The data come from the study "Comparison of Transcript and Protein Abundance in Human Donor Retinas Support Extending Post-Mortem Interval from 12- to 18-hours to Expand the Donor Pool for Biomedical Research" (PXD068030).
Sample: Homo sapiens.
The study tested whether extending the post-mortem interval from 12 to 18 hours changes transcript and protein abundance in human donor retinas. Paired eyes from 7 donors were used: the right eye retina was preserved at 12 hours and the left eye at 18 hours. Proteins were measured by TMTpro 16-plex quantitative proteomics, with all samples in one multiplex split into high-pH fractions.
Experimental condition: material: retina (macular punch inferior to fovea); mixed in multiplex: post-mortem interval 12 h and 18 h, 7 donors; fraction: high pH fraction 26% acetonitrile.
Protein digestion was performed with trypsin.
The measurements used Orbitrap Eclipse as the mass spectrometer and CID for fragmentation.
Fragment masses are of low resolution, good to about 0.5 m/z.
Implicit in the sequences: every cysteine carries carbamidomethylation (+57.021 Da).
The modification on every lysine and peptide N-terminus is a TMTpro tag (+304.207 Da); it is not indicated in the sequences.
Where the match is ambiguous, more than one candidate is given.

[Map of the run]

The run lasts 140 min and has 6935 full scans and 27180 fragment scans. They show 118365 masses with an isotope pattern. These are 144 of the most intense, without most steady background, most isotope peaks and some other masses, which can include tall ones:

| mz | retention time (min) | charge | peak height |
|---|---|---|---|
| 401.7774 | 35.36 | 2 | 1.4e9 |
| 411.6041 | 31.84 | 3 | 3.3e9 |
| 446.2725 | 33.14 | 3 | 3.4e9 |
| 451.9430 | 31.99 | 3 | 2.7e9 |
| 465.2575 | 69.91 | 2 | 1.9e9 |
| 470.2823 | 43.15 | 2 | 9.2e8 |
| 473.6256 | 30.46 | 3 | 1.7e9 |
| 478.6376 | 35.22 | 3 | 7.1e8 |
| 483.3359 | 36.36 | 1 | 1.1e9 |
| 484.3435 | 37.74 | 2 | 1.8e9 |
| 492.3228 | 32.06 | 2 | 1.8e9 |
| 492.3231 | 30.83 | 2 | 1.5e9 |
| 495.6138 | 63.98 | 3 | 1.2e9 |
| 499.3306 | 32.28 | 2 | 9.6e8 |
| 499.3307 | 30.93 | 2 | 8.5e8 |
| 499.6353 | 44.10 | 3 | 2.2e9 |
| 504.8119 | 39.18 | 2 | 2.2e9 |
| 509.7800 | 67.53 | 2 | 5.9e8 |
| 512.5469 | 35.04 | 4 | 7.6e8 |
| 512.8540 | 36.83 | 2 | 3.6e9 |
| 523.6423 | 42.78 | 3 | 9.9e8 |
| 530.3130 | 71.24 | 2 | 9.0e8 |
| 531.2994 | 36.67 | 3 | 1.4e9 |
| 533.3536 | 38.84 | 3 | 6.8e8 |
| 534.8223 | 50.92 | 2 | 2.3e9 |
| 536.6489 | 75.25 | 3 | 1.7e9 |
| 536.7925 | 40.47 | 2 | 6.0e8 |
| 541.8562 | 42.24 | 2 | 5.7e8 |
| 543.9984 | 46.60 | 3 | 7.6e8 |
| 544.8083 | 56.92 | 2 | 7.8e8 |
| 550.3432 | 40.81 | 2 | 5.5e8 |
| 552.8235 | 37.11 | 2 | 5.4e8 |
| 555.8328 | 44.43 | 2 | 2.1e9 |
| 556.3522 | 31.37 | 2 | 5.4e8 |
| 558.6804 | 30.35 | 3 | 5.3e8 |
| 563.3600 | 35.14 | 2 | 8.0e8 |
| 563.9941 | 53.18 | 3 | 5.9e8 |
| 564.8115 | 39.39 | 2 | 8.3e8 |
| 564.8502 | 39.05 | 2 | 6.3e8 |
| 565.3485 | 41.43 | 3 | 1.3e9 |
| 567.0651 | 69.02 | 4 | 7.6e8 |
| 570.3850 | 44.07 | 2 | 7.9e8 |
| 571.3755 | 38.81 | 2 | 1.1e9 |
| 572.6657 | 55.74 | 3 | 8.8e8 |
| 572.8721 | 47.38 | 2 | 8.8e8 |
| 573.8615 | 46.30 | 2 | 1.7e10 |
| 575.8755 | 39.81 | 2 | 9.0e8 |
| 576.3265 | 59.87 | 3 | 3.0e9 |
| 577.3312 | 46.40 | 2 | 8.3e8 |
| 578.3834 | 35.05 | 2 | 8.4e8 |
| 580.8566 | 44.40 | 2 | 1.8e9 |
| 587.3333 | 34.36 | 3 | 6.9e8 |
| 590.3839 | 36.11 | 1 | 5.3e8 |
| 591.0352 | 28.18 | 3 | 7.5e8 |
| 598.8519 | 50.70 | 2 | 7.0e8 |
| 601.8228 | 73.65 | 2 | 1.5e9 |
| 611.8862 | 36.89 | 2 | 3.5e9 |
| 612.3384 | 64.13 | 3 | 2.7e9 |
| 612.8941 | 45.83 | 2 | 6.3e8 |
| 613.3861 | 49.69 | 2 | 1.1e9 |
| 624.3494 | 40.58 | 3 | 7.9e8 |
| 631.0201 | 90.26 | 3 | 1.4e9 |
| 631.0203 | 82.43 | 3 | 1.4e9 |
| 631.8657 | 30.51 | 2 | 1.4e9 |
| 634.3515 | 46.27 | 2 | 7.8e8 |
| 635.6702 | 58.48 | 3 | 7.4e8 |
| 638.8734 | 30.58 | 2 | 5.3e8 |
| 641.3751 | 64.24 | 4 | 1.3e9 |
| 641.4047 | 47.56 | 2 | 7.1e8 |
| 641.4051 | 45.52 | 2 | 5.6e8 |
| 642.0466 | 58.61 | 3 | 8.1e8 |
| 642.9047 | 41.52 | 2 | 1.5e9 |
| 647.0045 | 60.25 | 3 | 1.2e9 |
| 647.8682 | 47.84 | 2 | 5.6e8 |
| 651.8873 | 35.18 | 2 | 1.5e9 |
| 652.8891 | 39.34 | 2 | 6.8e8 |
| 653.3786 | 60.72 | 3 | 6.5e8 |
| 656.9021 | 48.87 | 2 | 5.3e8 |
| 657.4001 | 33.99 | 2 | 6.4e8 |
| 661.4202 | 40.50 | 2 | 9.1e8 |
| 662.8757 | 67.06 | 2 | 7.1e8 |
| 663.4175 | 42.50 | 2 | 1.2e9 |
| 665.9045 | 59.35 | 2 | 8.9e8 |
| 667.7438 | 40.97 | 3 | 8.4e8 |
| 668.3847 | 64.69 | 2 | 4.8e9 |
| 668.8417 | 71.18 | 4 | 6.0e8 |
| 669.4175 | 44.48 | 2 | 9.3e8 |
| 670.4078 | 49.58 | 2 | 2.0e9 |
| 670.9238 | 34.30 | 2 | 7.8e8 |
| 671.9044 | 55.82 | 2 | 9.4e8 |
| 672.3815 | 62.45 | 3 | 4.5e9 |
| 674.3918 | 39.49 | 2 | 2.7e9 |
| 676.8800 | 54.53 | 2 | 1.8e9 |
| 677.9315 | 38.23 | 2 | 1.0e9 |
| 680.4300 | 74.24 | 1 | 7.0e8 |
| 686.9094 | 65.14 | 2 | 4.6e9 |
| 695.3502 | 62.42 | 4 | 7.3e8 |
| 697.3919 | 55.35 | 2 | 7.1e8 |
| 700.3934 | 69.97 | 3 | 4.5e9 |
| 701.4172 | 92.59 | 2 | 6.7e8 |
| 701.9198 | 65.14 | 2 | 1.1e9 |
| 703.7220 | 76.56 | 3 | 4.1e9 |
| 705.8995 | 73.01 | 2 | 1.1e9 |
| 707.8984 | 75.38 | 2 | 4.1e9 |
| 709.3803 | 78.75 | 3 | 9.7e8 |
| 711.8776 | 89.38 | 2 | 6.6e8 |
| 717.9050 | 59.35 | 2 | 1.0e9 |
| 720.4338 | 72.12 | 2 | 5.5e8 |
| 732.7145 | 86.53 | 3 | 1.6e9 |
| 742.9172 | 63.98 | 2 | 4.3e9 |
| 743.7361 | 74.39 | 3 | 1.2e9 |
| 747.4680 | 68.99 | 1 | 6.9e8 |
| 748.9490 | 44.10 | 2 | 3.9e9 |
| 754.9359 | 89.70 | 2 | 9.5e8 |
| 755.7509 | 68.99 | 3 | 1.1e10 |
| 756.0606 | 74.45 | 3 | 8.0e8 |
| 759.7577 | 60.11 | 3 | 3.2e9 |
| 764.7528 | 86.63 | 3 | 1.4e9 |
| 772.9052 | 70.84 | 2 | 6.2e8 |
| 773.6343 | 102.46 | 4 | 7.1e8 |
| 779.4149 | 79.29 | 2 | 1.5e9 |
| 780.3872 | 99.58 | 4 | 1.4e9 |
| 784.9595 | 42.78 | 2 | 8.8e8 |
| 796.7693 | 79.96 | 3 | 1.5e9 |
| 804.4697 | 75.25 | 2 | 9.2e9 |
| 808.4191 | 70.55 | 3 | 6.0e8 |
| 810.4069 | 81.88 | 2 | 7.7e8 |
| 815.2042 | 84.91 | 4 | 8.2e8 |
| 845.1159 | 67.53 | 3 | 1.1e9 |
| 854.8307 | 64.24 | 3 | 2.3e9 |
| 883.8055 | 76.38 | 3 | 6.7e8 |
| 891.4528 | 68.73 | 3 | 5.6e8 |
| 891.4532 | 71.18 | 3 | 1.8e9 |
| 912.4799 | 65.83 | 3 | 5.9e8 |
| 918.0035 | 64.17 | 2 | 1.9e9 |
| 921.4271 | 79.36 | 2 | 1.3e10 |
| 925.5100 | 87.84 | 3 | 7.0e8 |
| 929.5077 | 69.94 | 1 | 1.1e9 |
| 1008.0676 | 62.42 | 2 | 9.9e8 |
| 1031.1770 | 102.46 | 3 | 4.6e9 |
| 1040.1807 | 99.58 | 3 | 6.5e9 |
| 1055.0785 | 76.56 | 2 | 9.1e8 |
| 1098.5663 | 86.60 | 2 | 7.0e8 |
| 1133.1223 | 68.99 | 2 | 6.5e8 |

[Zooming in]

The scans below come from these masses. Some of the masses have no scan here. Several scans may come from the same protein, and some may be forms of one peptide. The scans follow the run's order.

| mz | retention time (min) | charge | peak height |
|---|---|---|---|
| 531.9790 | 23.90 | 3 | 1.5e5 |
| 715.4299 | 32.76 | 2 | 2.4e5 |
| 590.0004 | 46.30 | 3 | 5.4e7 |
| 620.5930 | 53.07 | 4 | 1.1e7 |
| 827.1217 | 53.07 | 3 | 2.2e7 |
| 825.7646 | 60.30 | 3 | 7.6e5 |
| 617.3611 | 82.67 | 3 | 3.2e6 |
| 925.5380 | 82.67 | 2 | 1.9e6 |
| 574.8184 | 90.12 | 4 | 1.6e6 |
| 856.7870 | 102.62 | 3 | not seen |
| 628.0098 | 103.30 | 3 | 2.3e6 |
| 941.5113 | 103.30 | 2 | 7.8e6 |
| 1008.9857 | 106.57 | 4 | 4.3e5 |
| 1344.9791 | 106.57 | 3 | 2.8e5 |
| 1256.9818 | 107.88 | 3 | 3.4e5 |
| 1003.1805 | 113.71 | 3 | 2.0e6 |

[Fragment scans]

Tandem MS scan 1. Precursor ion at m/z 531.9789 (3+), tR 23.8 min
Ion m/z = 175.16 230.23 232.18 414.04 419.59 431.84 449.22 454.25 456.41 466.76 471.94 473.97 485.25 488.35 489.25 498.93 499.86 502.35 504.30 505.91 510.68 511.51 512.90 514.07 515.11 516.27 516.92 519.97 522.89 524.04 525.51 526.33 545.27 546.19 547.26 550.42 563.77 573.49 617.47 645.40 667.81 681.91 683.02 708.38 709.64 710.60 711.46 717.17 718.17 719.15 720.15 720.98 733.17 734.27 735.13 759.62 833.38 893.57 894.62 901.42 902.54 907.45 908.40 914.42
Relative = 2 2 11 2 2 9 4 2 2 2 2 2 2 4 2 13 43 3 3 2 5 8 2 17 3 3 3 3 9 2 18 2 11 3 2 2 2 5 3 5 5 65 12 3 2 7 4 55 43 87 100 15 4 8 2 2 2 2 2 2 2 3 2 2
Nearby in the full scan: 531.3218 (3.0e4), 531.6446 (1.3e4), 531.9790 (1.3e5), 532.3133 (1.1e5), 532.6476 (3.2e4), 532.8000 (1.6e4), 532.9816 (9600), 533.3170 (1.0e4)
Assignments:
| m/z | ion |
|---|---|
| 232.18 | y2 |
| 545.27 | y5 |
| 573.49 | y8²⁺ |
| 449.22 | b2 |
| 525.51 | b5²⁺ |
| 681.91 | b8²⁺ |
| 710.60 | b9²⁺ |
Candidate: GSPAKPSEGR
Chance of being right: 0.99

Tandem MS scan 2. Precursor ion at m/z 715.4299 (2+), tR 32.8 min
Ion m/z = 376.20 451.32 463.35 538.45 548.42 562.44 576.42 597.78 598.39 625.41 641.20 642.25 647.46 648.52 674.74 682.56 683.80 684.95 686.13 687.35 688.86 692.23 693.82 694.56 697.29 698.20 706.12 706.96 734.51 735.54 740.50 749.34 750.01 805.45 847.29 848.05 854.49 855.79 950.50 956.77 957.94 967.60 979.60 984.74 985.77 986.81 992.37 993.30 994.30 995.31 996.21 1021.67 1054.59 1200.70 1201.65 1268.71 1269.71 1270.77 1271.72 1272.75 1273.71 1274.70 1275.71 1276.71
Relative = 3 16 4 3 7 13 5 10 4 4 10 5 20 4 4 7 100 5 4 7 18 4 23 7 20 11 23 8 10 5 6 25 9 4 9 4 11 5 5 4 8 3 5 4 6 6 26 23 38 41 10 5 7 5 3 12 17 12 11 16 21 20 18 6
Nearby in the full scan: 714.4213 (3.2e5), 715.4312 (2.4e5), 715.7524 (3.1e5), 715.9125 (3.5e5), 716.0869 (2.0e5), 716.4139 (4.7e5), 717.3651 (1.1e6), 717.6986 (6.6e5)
Assignments:
| m/z | ion |
|---|---|
| 451.32 | y1 |
| 538.45 | y2 |
| 625.41 | y3 |
| 854.49 | y6 |
| 967.60 | y7 |
| 1054.59 | y8 |
| 376.20 | b1 |
| 463.35 | b2 |
| 576.42 | b3 |
| 805.45 | b6 |
| 979.60 | b8 |
| 950.50 | y7-NH3 |
| 548.42 | a3 |
Candidate: ASIGATSSK
Chance of being right: 0.70

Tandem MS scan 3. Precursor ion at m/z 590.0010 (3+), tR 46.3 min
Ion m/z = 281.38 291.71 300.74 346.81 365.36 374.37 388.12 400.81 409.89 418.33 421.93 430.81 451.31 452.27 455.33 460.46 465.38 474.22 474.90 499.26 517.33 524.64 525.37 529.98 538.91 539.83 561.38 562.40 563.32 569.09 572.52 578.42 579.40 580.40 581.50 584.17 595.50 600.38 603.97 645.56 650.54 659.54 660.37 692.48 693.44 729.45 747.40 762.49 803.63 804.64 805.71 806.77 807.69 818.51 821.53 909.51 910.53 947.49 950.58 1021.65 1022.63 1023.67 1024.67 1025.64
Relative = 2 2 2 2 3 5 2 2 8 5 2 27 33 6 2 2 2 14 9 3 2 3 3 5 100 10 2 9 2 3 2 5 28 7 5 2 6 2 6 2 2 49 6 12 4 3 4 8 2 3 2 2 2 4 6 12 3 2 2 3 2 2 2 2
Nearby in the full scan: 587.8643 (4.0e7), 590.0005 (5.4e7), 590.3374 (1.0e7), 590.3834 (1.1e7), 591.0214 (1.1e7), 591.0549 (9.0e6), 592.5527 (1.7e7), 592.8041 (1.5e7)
Assignments:
| m/z | ion |
|---|---|
| 451.31 | y1 |
| 579.40 | y2 |
| 692.48 | y3 |
| 821.53 | y4 |
| 950.58 | y5 |
| 1021.65 | y6 |
| 499.26 | b2 |
| 747.40 | b4 |
| 818.51 | b5 |
| 409.89 | b5²⁺ |
| 947.49 | b6 |
| 474.22 | b6²⁺ |
| 538.91 | b7²⁺ |
| 595.50 | b8²⁺ |
| 659.54 | b9²⁺ |
| 561.38 | y2-H2O |
| 562.40 | y2-NH3 |
| 729.45 | b4-H2O |
| 452.27 | y1 iso1 |
| 563.32 | y2-NH3 iso1 |
| 580.40 | y2 iso1 |
| 693.44 | y3 iso1 |
| 1022.63 | y6 iso1 |
Candidate: GHTFAEELQK
Chance of being right: 0.99

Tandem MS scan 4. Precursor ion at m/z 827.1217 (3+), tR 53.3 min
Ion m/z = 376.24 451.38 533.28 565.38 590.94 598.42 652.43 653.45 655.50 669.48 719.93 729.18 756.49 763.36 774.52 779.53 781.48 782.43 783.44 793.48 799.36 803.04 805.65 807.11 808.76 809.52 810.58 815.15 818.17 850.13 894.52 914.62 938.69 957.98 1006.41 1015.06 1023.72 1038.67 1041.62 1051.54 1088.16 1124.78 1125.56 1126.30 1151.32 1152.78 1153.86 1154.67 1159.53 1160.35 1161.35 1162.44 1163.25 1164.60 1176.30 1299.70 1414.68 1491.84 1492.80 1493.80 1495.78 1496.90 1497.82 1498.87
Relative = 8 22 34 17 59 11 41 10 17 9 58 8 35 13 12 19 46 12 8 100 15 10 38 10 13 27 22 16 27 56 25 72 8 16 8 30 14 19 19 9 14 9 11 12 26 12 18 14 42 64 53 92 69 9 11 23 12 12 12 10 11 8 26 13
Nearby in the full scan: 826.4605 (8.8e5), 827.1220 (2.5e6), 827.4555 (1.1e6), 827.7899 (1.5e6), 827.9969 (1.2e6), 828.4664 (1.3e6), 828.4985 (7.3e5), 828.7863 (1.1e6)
Assignments:
| m/z | ion |
|---|---|
| 451.38 | y1 |
| 565.38 | y2 |
| 652.43 | y3 |
| 781.48 | y4 |
| 894.52 | y5 |
| 1041.62 | y6 |
| 1299.70 | y8 |
| 1414.68 | y9 |
| 1038.67 | y12²⁺ |
| 533.28 | b4²⁺ |
| 590.94 | b5²⁺ |
| 655.50 | b6²⁺ |
| 719.93 | b7²⁺ |
| 793.48 | b8²⁺ |
| 850.13 | b9²⁺ |
| 914.62 | b10²⁺ |
| 957.98 | b11²⁺ |
| 1015.06 | b12²⁺ |
| 376.24 | a1 |
| 653.45 | y3 iso1 |
| 782.43 | y4 iso1 |
Candidate: VNKDDEEFIESNK
Chance of being right: 0.99

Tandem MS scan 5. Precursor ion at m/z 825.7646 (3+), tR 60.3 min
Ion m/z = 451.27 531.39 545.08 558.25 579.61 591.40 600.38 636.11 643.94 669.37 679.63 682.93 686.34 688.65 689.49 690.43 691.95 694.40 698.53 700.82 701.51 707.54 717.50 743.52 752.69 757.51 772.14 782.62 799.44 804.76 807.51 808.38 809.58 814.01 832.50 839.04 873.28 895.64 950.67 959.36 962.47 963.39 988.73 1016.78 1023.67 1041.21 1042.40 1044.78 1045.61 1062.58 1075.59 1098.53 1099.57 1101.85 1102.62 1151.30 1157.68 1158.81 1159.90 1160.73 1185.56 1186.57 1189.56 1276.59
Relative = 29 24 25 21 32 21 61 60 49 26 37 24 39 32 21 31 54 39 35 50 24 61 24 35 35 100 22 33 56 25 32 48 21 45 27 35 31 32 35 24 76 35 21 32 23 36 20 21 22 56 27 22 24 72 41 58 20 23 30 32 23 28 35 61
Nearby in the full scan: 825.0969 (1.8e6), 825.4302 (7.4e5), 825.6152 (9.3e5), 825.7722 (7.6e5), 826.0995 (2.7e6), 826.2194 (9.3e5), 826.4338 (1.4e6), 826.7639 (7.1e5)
Assignments:
| m/z | ion |
|---|---|
| 558.25 | y5 |
| 686.34 | y6 |
| 799.44 | y7 |
| 962.47 | y8 |
| 1075.59 | y9 |
| 1189.56 | y10 |
| 1276.59 | y11 |
| 707.54 | y12²⁺ |
| 772.14 | y13²⁺ |
| 531.39 | b2 |
| 717.50 | b4 |
| 832.50 | b5 |
| 1062.58 | b7 |
| 643.94 | b9²⁺ |
| 700.82 | b10²⁺ |
| 757.51 | b11²⁺ |
| 839.04 | b12²⁺ |
| 895.64 | b13²⁺ |
| 959.36 | b14²⁺ |
| 1016.78 | b15²⁺ |
| 1151.30 | b18²⁺ |
| 669.37 | y6-NH3 |
| 600.38 | b8²⁺ or b3-H2O |
| 963.39 | y8 iso1 |
Candidate: LISVDTEHSNIYLQNGPDR
Chance of being right: 0.99

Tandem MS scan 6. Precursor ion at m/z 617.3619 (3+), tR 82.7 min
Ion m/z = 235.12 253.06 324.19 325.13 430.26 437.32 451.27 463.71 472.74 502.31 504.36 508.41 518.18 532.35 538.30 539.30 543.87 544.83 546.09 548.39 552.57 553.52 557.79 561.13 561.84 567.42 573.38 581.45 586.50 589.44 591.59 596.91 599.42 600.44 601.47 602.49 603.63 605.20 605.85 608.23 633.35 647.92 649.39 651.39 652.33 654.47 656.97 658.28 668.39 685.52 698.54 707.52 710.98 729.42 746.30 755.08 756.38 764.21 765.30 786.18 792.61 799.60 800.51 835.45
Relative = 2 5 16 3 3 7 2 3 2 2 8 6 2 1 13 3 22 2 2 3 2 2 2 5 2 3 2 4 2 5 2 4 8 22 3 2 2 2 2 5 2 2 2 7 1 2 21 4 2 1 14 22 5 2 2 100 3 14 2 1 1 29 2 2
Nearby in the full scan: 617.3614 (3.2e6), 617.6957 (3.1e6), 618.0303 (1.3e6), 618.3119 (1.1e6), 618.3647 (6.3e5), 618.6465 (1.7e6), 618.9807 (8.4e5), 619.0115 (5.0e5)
Assignments:
| m/z | ion |
|---|---|
| 253.06 | y2 |
| 324.19 | y3 |
| 437.32 | y4 |
| 538.30 | y5 |
| 651.39 | y6 |
| 504.36 | b2 |
| 508.41 | b7²⁺ |
| 543.87 | b8²⁺ |
| 656.97 | b10²⁺ |
| 707.52 | b11²⁺ |
| 764.21 | b12²⁺ |
| 799.60 | b13²⁺ |
| 235.12 | y2-H2O |
| 599.42 | b3-H2O |
| 647.92 | b10-H2O²⁺ |
| 698.54 | b11-H2O²⁺ |
| 755.08 | b12-H2O²⁺ |
| 589.44 | a3 |
| 600.44 | b9²⁺ or b3-NH3 |
| 539.30 | y5 iso1 |
| 652.33 | y6 iso1 |
Candidate: QALPTEAAILTLAPH
Chance of being right: 0.99

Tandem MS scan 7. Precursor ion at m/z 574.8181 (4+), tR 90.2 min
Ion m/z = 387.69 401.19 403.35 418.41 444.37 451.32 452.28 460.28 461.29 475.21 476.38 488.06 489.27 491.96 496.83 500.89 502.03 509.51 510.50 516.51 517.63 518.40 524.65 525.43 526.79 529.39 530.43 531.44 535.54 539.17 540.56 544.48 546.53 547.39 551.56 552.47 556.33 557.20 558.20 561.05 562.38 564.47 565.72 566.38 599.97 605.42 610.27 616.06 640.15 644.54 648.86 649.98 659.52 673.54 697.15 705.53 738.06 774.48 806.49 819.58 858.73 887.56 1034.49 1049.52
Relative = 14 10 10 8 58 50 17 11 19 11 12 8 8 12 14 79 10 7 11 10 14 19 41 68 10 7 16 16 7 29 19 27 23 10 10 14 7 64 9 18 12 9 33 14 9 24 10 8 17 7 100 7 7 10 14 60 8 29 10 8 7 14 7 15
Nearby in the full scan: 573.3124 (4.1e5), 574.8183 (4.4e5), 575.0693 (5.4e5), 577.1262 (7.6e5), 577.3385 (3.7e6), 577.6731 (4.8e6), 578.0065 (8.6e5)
Assignments:
| m/z | ion |
|---|---|
| 451.32 | y1 |
| 476.38 | y5²⁺ |
| 605.42 | y7²⁺ |
| 648.86 | y8²⁺ |
| 705.53 | y9²⁺ |
| 819.58 | y11²⁺ |
| 418.41 | b1 |
| 531.44 | b2 |
| 659.52 | b3 |
| 774.48 | b4 |
| 887.56 | b5 |
| 444.37 | b5²⁺ |
| 500.89 | b6²⁺ |
| 544.48 | b7²⁺ |
| 673.54 | b9²⁺ |
| 738.06 | b10²⁺ |
| 562.38 | y2-H2O |
| 535.54 | b7-H2O²⁺ |
| 452.28 | y1 iso1 |
Candidate: LLQDLLSEEENQEK
Chance of being right: 0.99

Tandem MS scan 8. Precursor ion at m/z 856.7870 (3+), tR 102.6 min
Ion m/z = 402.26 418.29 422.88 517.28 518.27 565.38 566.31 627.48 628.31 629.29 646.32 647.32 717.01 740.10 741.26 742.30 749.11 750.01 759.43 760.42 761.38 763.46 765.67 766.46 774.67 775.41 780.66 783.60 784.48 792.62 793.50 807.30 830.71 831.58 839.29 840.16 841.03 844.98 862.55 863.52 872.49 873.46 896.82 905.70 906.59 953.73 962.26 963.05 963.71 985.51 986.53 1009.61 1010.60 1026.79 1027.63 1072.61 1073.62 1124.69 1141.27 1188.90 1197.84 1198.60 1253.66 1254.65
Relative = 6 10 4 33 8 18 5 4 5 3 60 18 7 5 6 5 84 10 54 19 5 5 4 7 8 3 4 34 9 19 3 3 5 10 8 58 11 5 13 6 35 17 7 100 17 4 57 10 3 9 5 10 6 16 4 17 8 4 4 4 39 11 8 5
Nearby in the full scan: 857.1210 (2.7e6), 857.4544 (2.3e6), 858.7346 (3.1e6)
Assignments:
| m/z | ion |
|---|---|
| 402.26 | y3 |
| 517.28 | y4 |
| 646.32 | y5 |
| 759.43 | y6 |
| 872.49 | y7 |
| 985.51 | y8 |
| 1072.61 | y9 |
| 418.29 | b1 |
| 565.38 | b2 |
| 763.46 | b4 |
| 862.55 | b5 |
| 1009.61 | b6 |
| 1124.69 | b7 |
| 1253.66 | b8 |
| 749.11 | b10²⁺ |
| 792.62 | b11²⁺ |
| 905.70 | b13²⁺ |
| 962.26 | b14²⁺ |
| 1026.79 | b15²⁺ |
| 1141.27 | b17²⁺ |
| 1197.84 | b18²⁺ |
| 628.31 | y5-H2O |
| 783.60 | b11-H2O²⁺ |
| 840.16 | b12-H2O²⁺ |
| 518.27 | y4 iso1 |
| 566.31 | b2 iso1 |
| 647.32 | y5 iso1 |
| 760.42 | y6 iso1 |
| 863.52 | b5 iso1 |
| 873.46 | y7 iso1 |
| 986.53 | y8 iso1 |
| 1010.60 | b6 iso1 |
| 1073.62 | y9 iso1 |
| 1254.65 | b8 iso1 |
Candidate: LFPTVFDENESLLLEDNIR
Chance of being right: 0.99

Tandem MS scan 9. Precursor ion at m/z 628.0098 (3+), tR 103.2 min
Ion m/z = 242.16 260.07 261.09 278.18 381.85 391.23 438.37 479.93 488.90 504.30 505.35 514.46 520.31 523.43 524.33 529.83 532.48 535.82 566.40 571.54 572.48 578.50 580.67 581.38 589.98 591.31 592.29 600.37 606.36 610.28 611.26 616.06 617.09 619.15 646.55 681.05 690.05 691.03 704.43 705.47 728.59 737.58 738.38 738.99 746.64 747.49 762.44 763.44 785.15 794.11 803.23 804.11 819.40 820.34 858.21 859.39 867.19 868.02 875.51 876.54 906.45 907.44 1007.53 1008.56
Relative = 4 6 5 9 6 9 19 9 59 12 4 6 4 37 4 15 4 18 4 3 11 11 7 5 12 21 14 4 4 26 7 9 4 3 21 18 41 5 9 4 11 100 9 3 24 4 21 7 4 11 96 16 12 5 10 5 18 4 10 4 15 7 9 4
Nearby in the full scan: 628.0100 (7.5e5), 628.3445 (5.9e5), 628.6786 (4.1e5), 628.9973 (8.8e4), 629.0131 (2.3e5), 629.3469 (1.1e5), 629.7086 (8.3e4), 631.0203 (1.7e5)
Assignments:
| m/z | ion |
|---|---|
| 278.18 | y2 |
| 391.23 | y3 |
| 504.30 | y4 |
| 591.31 | y5 |
| 704.43 | y6 |
| 819.40 | y7 |
| 906.45 | y8 |
| 1007.53 | y9 |
| 520.31 | b2 |
| 762.44 | b4 |
| 875.51 | b5 |
| 438.37 | b5²⁺ |
| 488.90 | b6²⁺ |
| 532.48 | b7²⁺ |
| 589.98 | b8²⁺ |
| 646.55 | b9²⁺ |
| 690.05 | b10²⁺ |
| 746.64 | b11²⁺ |
| 803.23 | b12²⁺ |
| 867.19 | b13²⁺ |
| 260.07 | y2-H2O |
| 523.43 | b7-H2O²⁺ |
| 681.05 | b10-H2O²⁺ |
| 737.58 | b11-H2O²⁺ |
| 794.11 | b12-H2O²⁺ |
| 858.21 | b13-H2O²⁺ |
| 505.35 | y4 iso1 |
| 705.47 | y6 iso1 |
| 763.44 | b4 iso1 |
| 820.34 | y7 iso1 |
| 876.54 | b5 iso1 |
| 907.44 | y8 iso1 |
| 1008.56 | y9 iso1 |
Candidate: QSLELTSDLSILQM
Chance of being right: 0.90

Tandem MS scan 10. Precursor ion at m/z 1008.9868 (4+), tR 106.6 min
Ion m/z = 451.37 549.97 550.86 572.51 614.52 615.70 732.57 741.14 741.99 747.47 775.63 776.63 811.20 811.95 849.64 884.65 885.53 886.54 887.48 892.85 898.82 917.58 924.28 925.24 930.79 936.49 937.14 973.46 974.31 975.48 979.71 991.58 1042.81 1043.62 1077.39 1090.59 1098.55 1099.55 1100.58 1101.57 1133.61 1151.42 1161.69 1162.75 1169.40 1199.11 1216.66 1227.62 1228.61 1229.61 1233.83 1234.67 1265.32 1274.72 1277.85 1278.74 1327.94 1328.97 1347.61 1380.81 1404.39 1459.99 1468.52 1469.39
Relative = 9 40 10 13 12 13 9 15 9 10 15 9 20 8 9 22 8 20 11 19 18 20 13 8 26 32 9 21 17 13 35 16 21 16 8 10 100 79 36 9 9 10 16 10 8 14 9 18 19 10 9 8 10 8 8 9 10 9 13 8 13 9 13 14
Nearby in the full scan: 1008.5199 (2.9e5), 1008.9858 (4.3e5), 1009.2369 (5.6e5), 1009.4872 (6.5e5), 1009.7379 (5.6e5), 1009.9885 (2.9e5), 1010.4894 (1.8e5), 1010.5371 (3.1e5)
Assignments:
| m/z | ion |
|---|---|
| 886.54 | y7 |
| 1098.55 | y9 |
| 549.97 | y9²⁺ |
| 1227.62 | y10 |
| 614.52 | y10²⁺ |
| 1233.83 | y21²⁺ |
| 1327.94 | y23²⁺ |
| 732.57 | b3 |
| 1161.69 | b7 |
| 1042.81 | b16²⁺ |
| 1347.61 | b21²⁺ |
| 1468.52 | b23²⁺ |
| 1077.39 | b17-H2O²⁺ |
| 1133.61 | y19²⁺ or a7 |
| 887.48 | y7 iso1 |
| 1099.55 | y9 iso1 |
| 1162.75 | b7 iso1 |
Candidate: WLQSQTLSMTSAESQTSEMDFLEPDPEMQLLR
Chance of being right: 0.90

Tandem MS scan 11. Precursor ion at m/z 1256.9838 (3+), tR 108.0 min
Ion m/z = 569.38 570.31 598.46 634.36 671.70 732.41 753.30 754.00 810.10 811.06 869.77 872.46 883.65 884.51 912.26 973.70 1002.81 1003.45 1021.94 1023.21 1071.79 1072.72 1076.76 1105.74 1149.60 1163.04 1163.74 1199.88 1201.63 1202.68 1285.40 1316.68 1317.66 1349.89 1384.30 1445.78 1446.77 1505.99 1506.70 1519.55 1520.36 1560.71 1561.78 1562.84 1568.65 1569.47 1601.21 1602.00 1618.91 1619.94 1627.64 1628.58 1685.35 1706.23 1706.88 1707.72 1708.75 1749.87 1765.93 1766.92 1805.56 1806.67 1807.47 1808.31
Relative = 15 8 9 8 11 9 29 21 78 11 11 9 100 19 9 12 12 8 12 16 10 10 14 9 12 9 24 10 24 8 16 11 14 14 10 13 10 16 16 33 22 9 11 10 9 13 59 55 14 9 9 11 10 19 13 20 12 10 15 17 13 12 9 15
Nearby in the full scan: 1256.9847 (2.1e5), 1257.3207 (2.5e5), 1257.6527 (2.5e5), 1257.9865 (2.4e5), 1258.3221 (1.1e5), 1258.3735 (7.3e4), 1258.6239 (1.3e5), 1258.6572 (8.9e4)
Relative to scan 8, this peptide measures about 1200.59 Da heavier. Recurring here: scan 8's y7 and y9. Moved by the same mass: scan 8's b1 to 1618.91 (b8 here), b2 to 1765.93 (b9 here).
Assignments:
| m/z | ion |
|---|---|
| 872.46 | y7 |
| 1072.72 | y9 |
| 1201.63 | y10 |
| 1706.88 | y14 |
| 1002.81 | y17²⁺ |
| 1568.65 | y23²⁺ |
| 634.36 | b3 |
| 598.46 | b5²⁺ |
| 1618.91 | b8 |
| 810.10 | b8²⁺ |
| 1765.93 | b9 |
| 883.65 | b9²⁺ |
| 1105.74 | b13²⁺ |
| 1163.04 | b14²⁺ |
| 1505.99 | b20²⁺ or b7 |
| 1202.68 | y10 iso1 |
| 1619.94 | b8 iso1 |
| 1766.92 | b9 iso1 |
Candidate: DVDKEFYLFPTVFDENESLLLEDNIR
Chance of being right: 0.99

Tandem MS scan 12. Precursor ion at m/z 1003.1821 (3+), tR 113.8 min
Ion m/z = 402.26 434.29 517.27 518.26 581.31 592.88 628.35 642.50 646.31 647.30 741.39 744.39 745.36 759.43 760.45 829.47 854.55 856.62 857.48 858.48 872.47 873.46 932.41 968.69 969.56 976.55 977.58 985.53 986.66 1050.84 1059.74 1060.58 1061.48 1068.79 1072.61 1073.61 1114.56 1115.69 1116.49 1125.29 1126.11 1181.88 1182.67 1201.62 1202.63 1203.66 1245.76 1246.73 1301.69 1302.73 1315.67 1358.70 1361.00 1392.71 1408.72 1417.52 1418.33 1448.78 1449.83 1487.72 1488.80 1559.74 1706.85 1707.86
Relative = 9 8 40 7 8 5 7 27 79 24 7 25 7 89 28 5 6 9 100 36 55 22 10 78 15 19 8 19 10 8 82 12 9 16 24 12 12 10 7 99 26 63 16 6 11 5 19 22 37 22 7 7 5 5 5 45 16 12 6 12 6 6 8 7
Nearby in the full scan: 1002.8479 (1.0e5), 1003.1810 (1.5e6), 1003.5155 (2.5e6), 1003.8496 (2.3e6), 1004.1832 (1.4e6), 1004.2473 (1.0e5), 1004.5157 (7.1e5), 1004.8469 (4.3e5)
Compared with scan 8, the neutral mass is about 439.19 Da heavier. Shared peaks include that scan's y3, y4, y5, y6, y7, y8 and y9. Moved by the same mass, divided by the ion's charge: scan 8's b1 to 857.48 (b4 here), b4 to 1202.63 (b7 here), b5 to 1301.69 (b8 here), b6 to 1448.78 (b9 here), b10²⁺ to 968.69 (b13²⁺ here).
Assignments:
| m/z | ion |
|---|---|
| 402.26 | y3 |
| 517.27 | y4 |
| 646.31 | y5 |
| 759.43 | y6 |
| 872.47 | y7 |
| 985.53 | y8 |
| 1072.61 | y9 |
| 1201.62 | y10 |
| 1315.67 | y11 |
| 1559.74 | y13 |
| 1706.85 | y14 |
| 434.29 | b1 |
| 581.31 | b2 |
| 744.39 | b3 |
| 857.48 | b4 |
| 1202.63 | b7 |
| 1301.69 | b8 |
| 1448.78 | b9 |
| 968.69 | b13²⁺ |
| 1068.79 | b15²⁺ |
| 1125.29 | b16²⁺ |
| 1181.88 | b17²⁺ |
| 1417.52 | b21²⁺ |
| 628.35 | y5-H2O |
| 741.39 | y6-H2O |
| 1059.74 | b15-H2O²⁺ |
| 829.47 | a4 |
| 976.55 | a5 |
| 518.26 | y4 iso1 |
| 647.30 | y5 iso1 |
| 745.36 | b3 iso1 |
| 760.45 | y6 iso1 |
| 858.48 | b4 iso1 |
| 873.46 | y7 iso1 |
| 986.66 | y8 iso1 |
| 1203.66 | b7 iso1 |
| 1302.73 | b8 iso1 |
| 1449.83 | b9 iso1 |
| 1707.86 | y14 iso1 |
Candidate: EFYLFPTVFDENESLLLEDNIR
Chance of being right: 0.99

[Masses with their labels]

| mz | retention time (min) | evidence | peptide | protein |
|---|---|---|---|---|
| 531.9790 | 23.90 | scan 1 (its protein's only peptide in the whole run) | GSPAKPSEGR | NDUFV3 (rests on one peptide) |
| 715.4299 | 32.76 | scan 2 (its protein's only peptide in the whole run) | ASIGATSSK (uncertain) | CLYBL, if the peptide is right (rests on one peptide) |
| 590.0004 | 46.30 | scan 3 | GHTFAEELQK | MMAB |
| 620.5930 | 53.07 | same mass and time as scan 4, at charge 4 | VNKDDEEFIESNK | CP |
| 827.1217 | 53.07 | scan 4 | VNKDDEEFIESNK | CP |
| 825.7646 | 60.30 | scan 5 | LISVDTEHSNIYLQNGPDR | CP |
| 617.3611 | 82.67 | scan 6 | QALPTEAAILTLAPH | LPCAT1 |
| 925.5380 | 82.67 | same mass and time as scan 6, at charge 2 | QALPTEAAILTLAPH | LPCAT1 |
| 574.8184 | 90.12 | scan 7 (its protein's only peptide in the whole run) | LLQDLLSEEENQEK | BRSK2 (rests on one peptide) |
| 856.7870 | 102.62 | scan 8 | LFPTVFDENESLLLEDNIR | CP |
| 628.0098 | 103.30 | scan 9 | QSLELTSDLSILQM | SLMAP |
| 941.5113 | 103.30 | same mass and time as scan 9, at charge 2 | QSLELTSDLSILQM | SLMAP |
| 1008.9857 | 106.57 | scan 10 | WLQSQTLSMTSAESQTSEMDFLEPDPEMQLLR | CCDC136 |
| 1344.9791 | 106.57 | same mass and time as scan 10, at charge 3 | WLQSQTLSMTSAESQTSEMDFLEPDPEMQLLR | CCDC136 |
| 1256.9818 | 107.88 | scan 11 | DVDKEFYLFPTVFDENESLLLEDNIR | CP |
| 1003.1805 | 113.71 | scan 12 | EFYLFPTVFDENESLLLEDNIR | CP |

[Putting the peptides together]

- Scans 4, 5, 8, 11 and 12: 5 peptides of Ceruloplasmin (CP, P00450). These scans cover residues 44-62, 573-598 and 945-957 of its 1065 residues.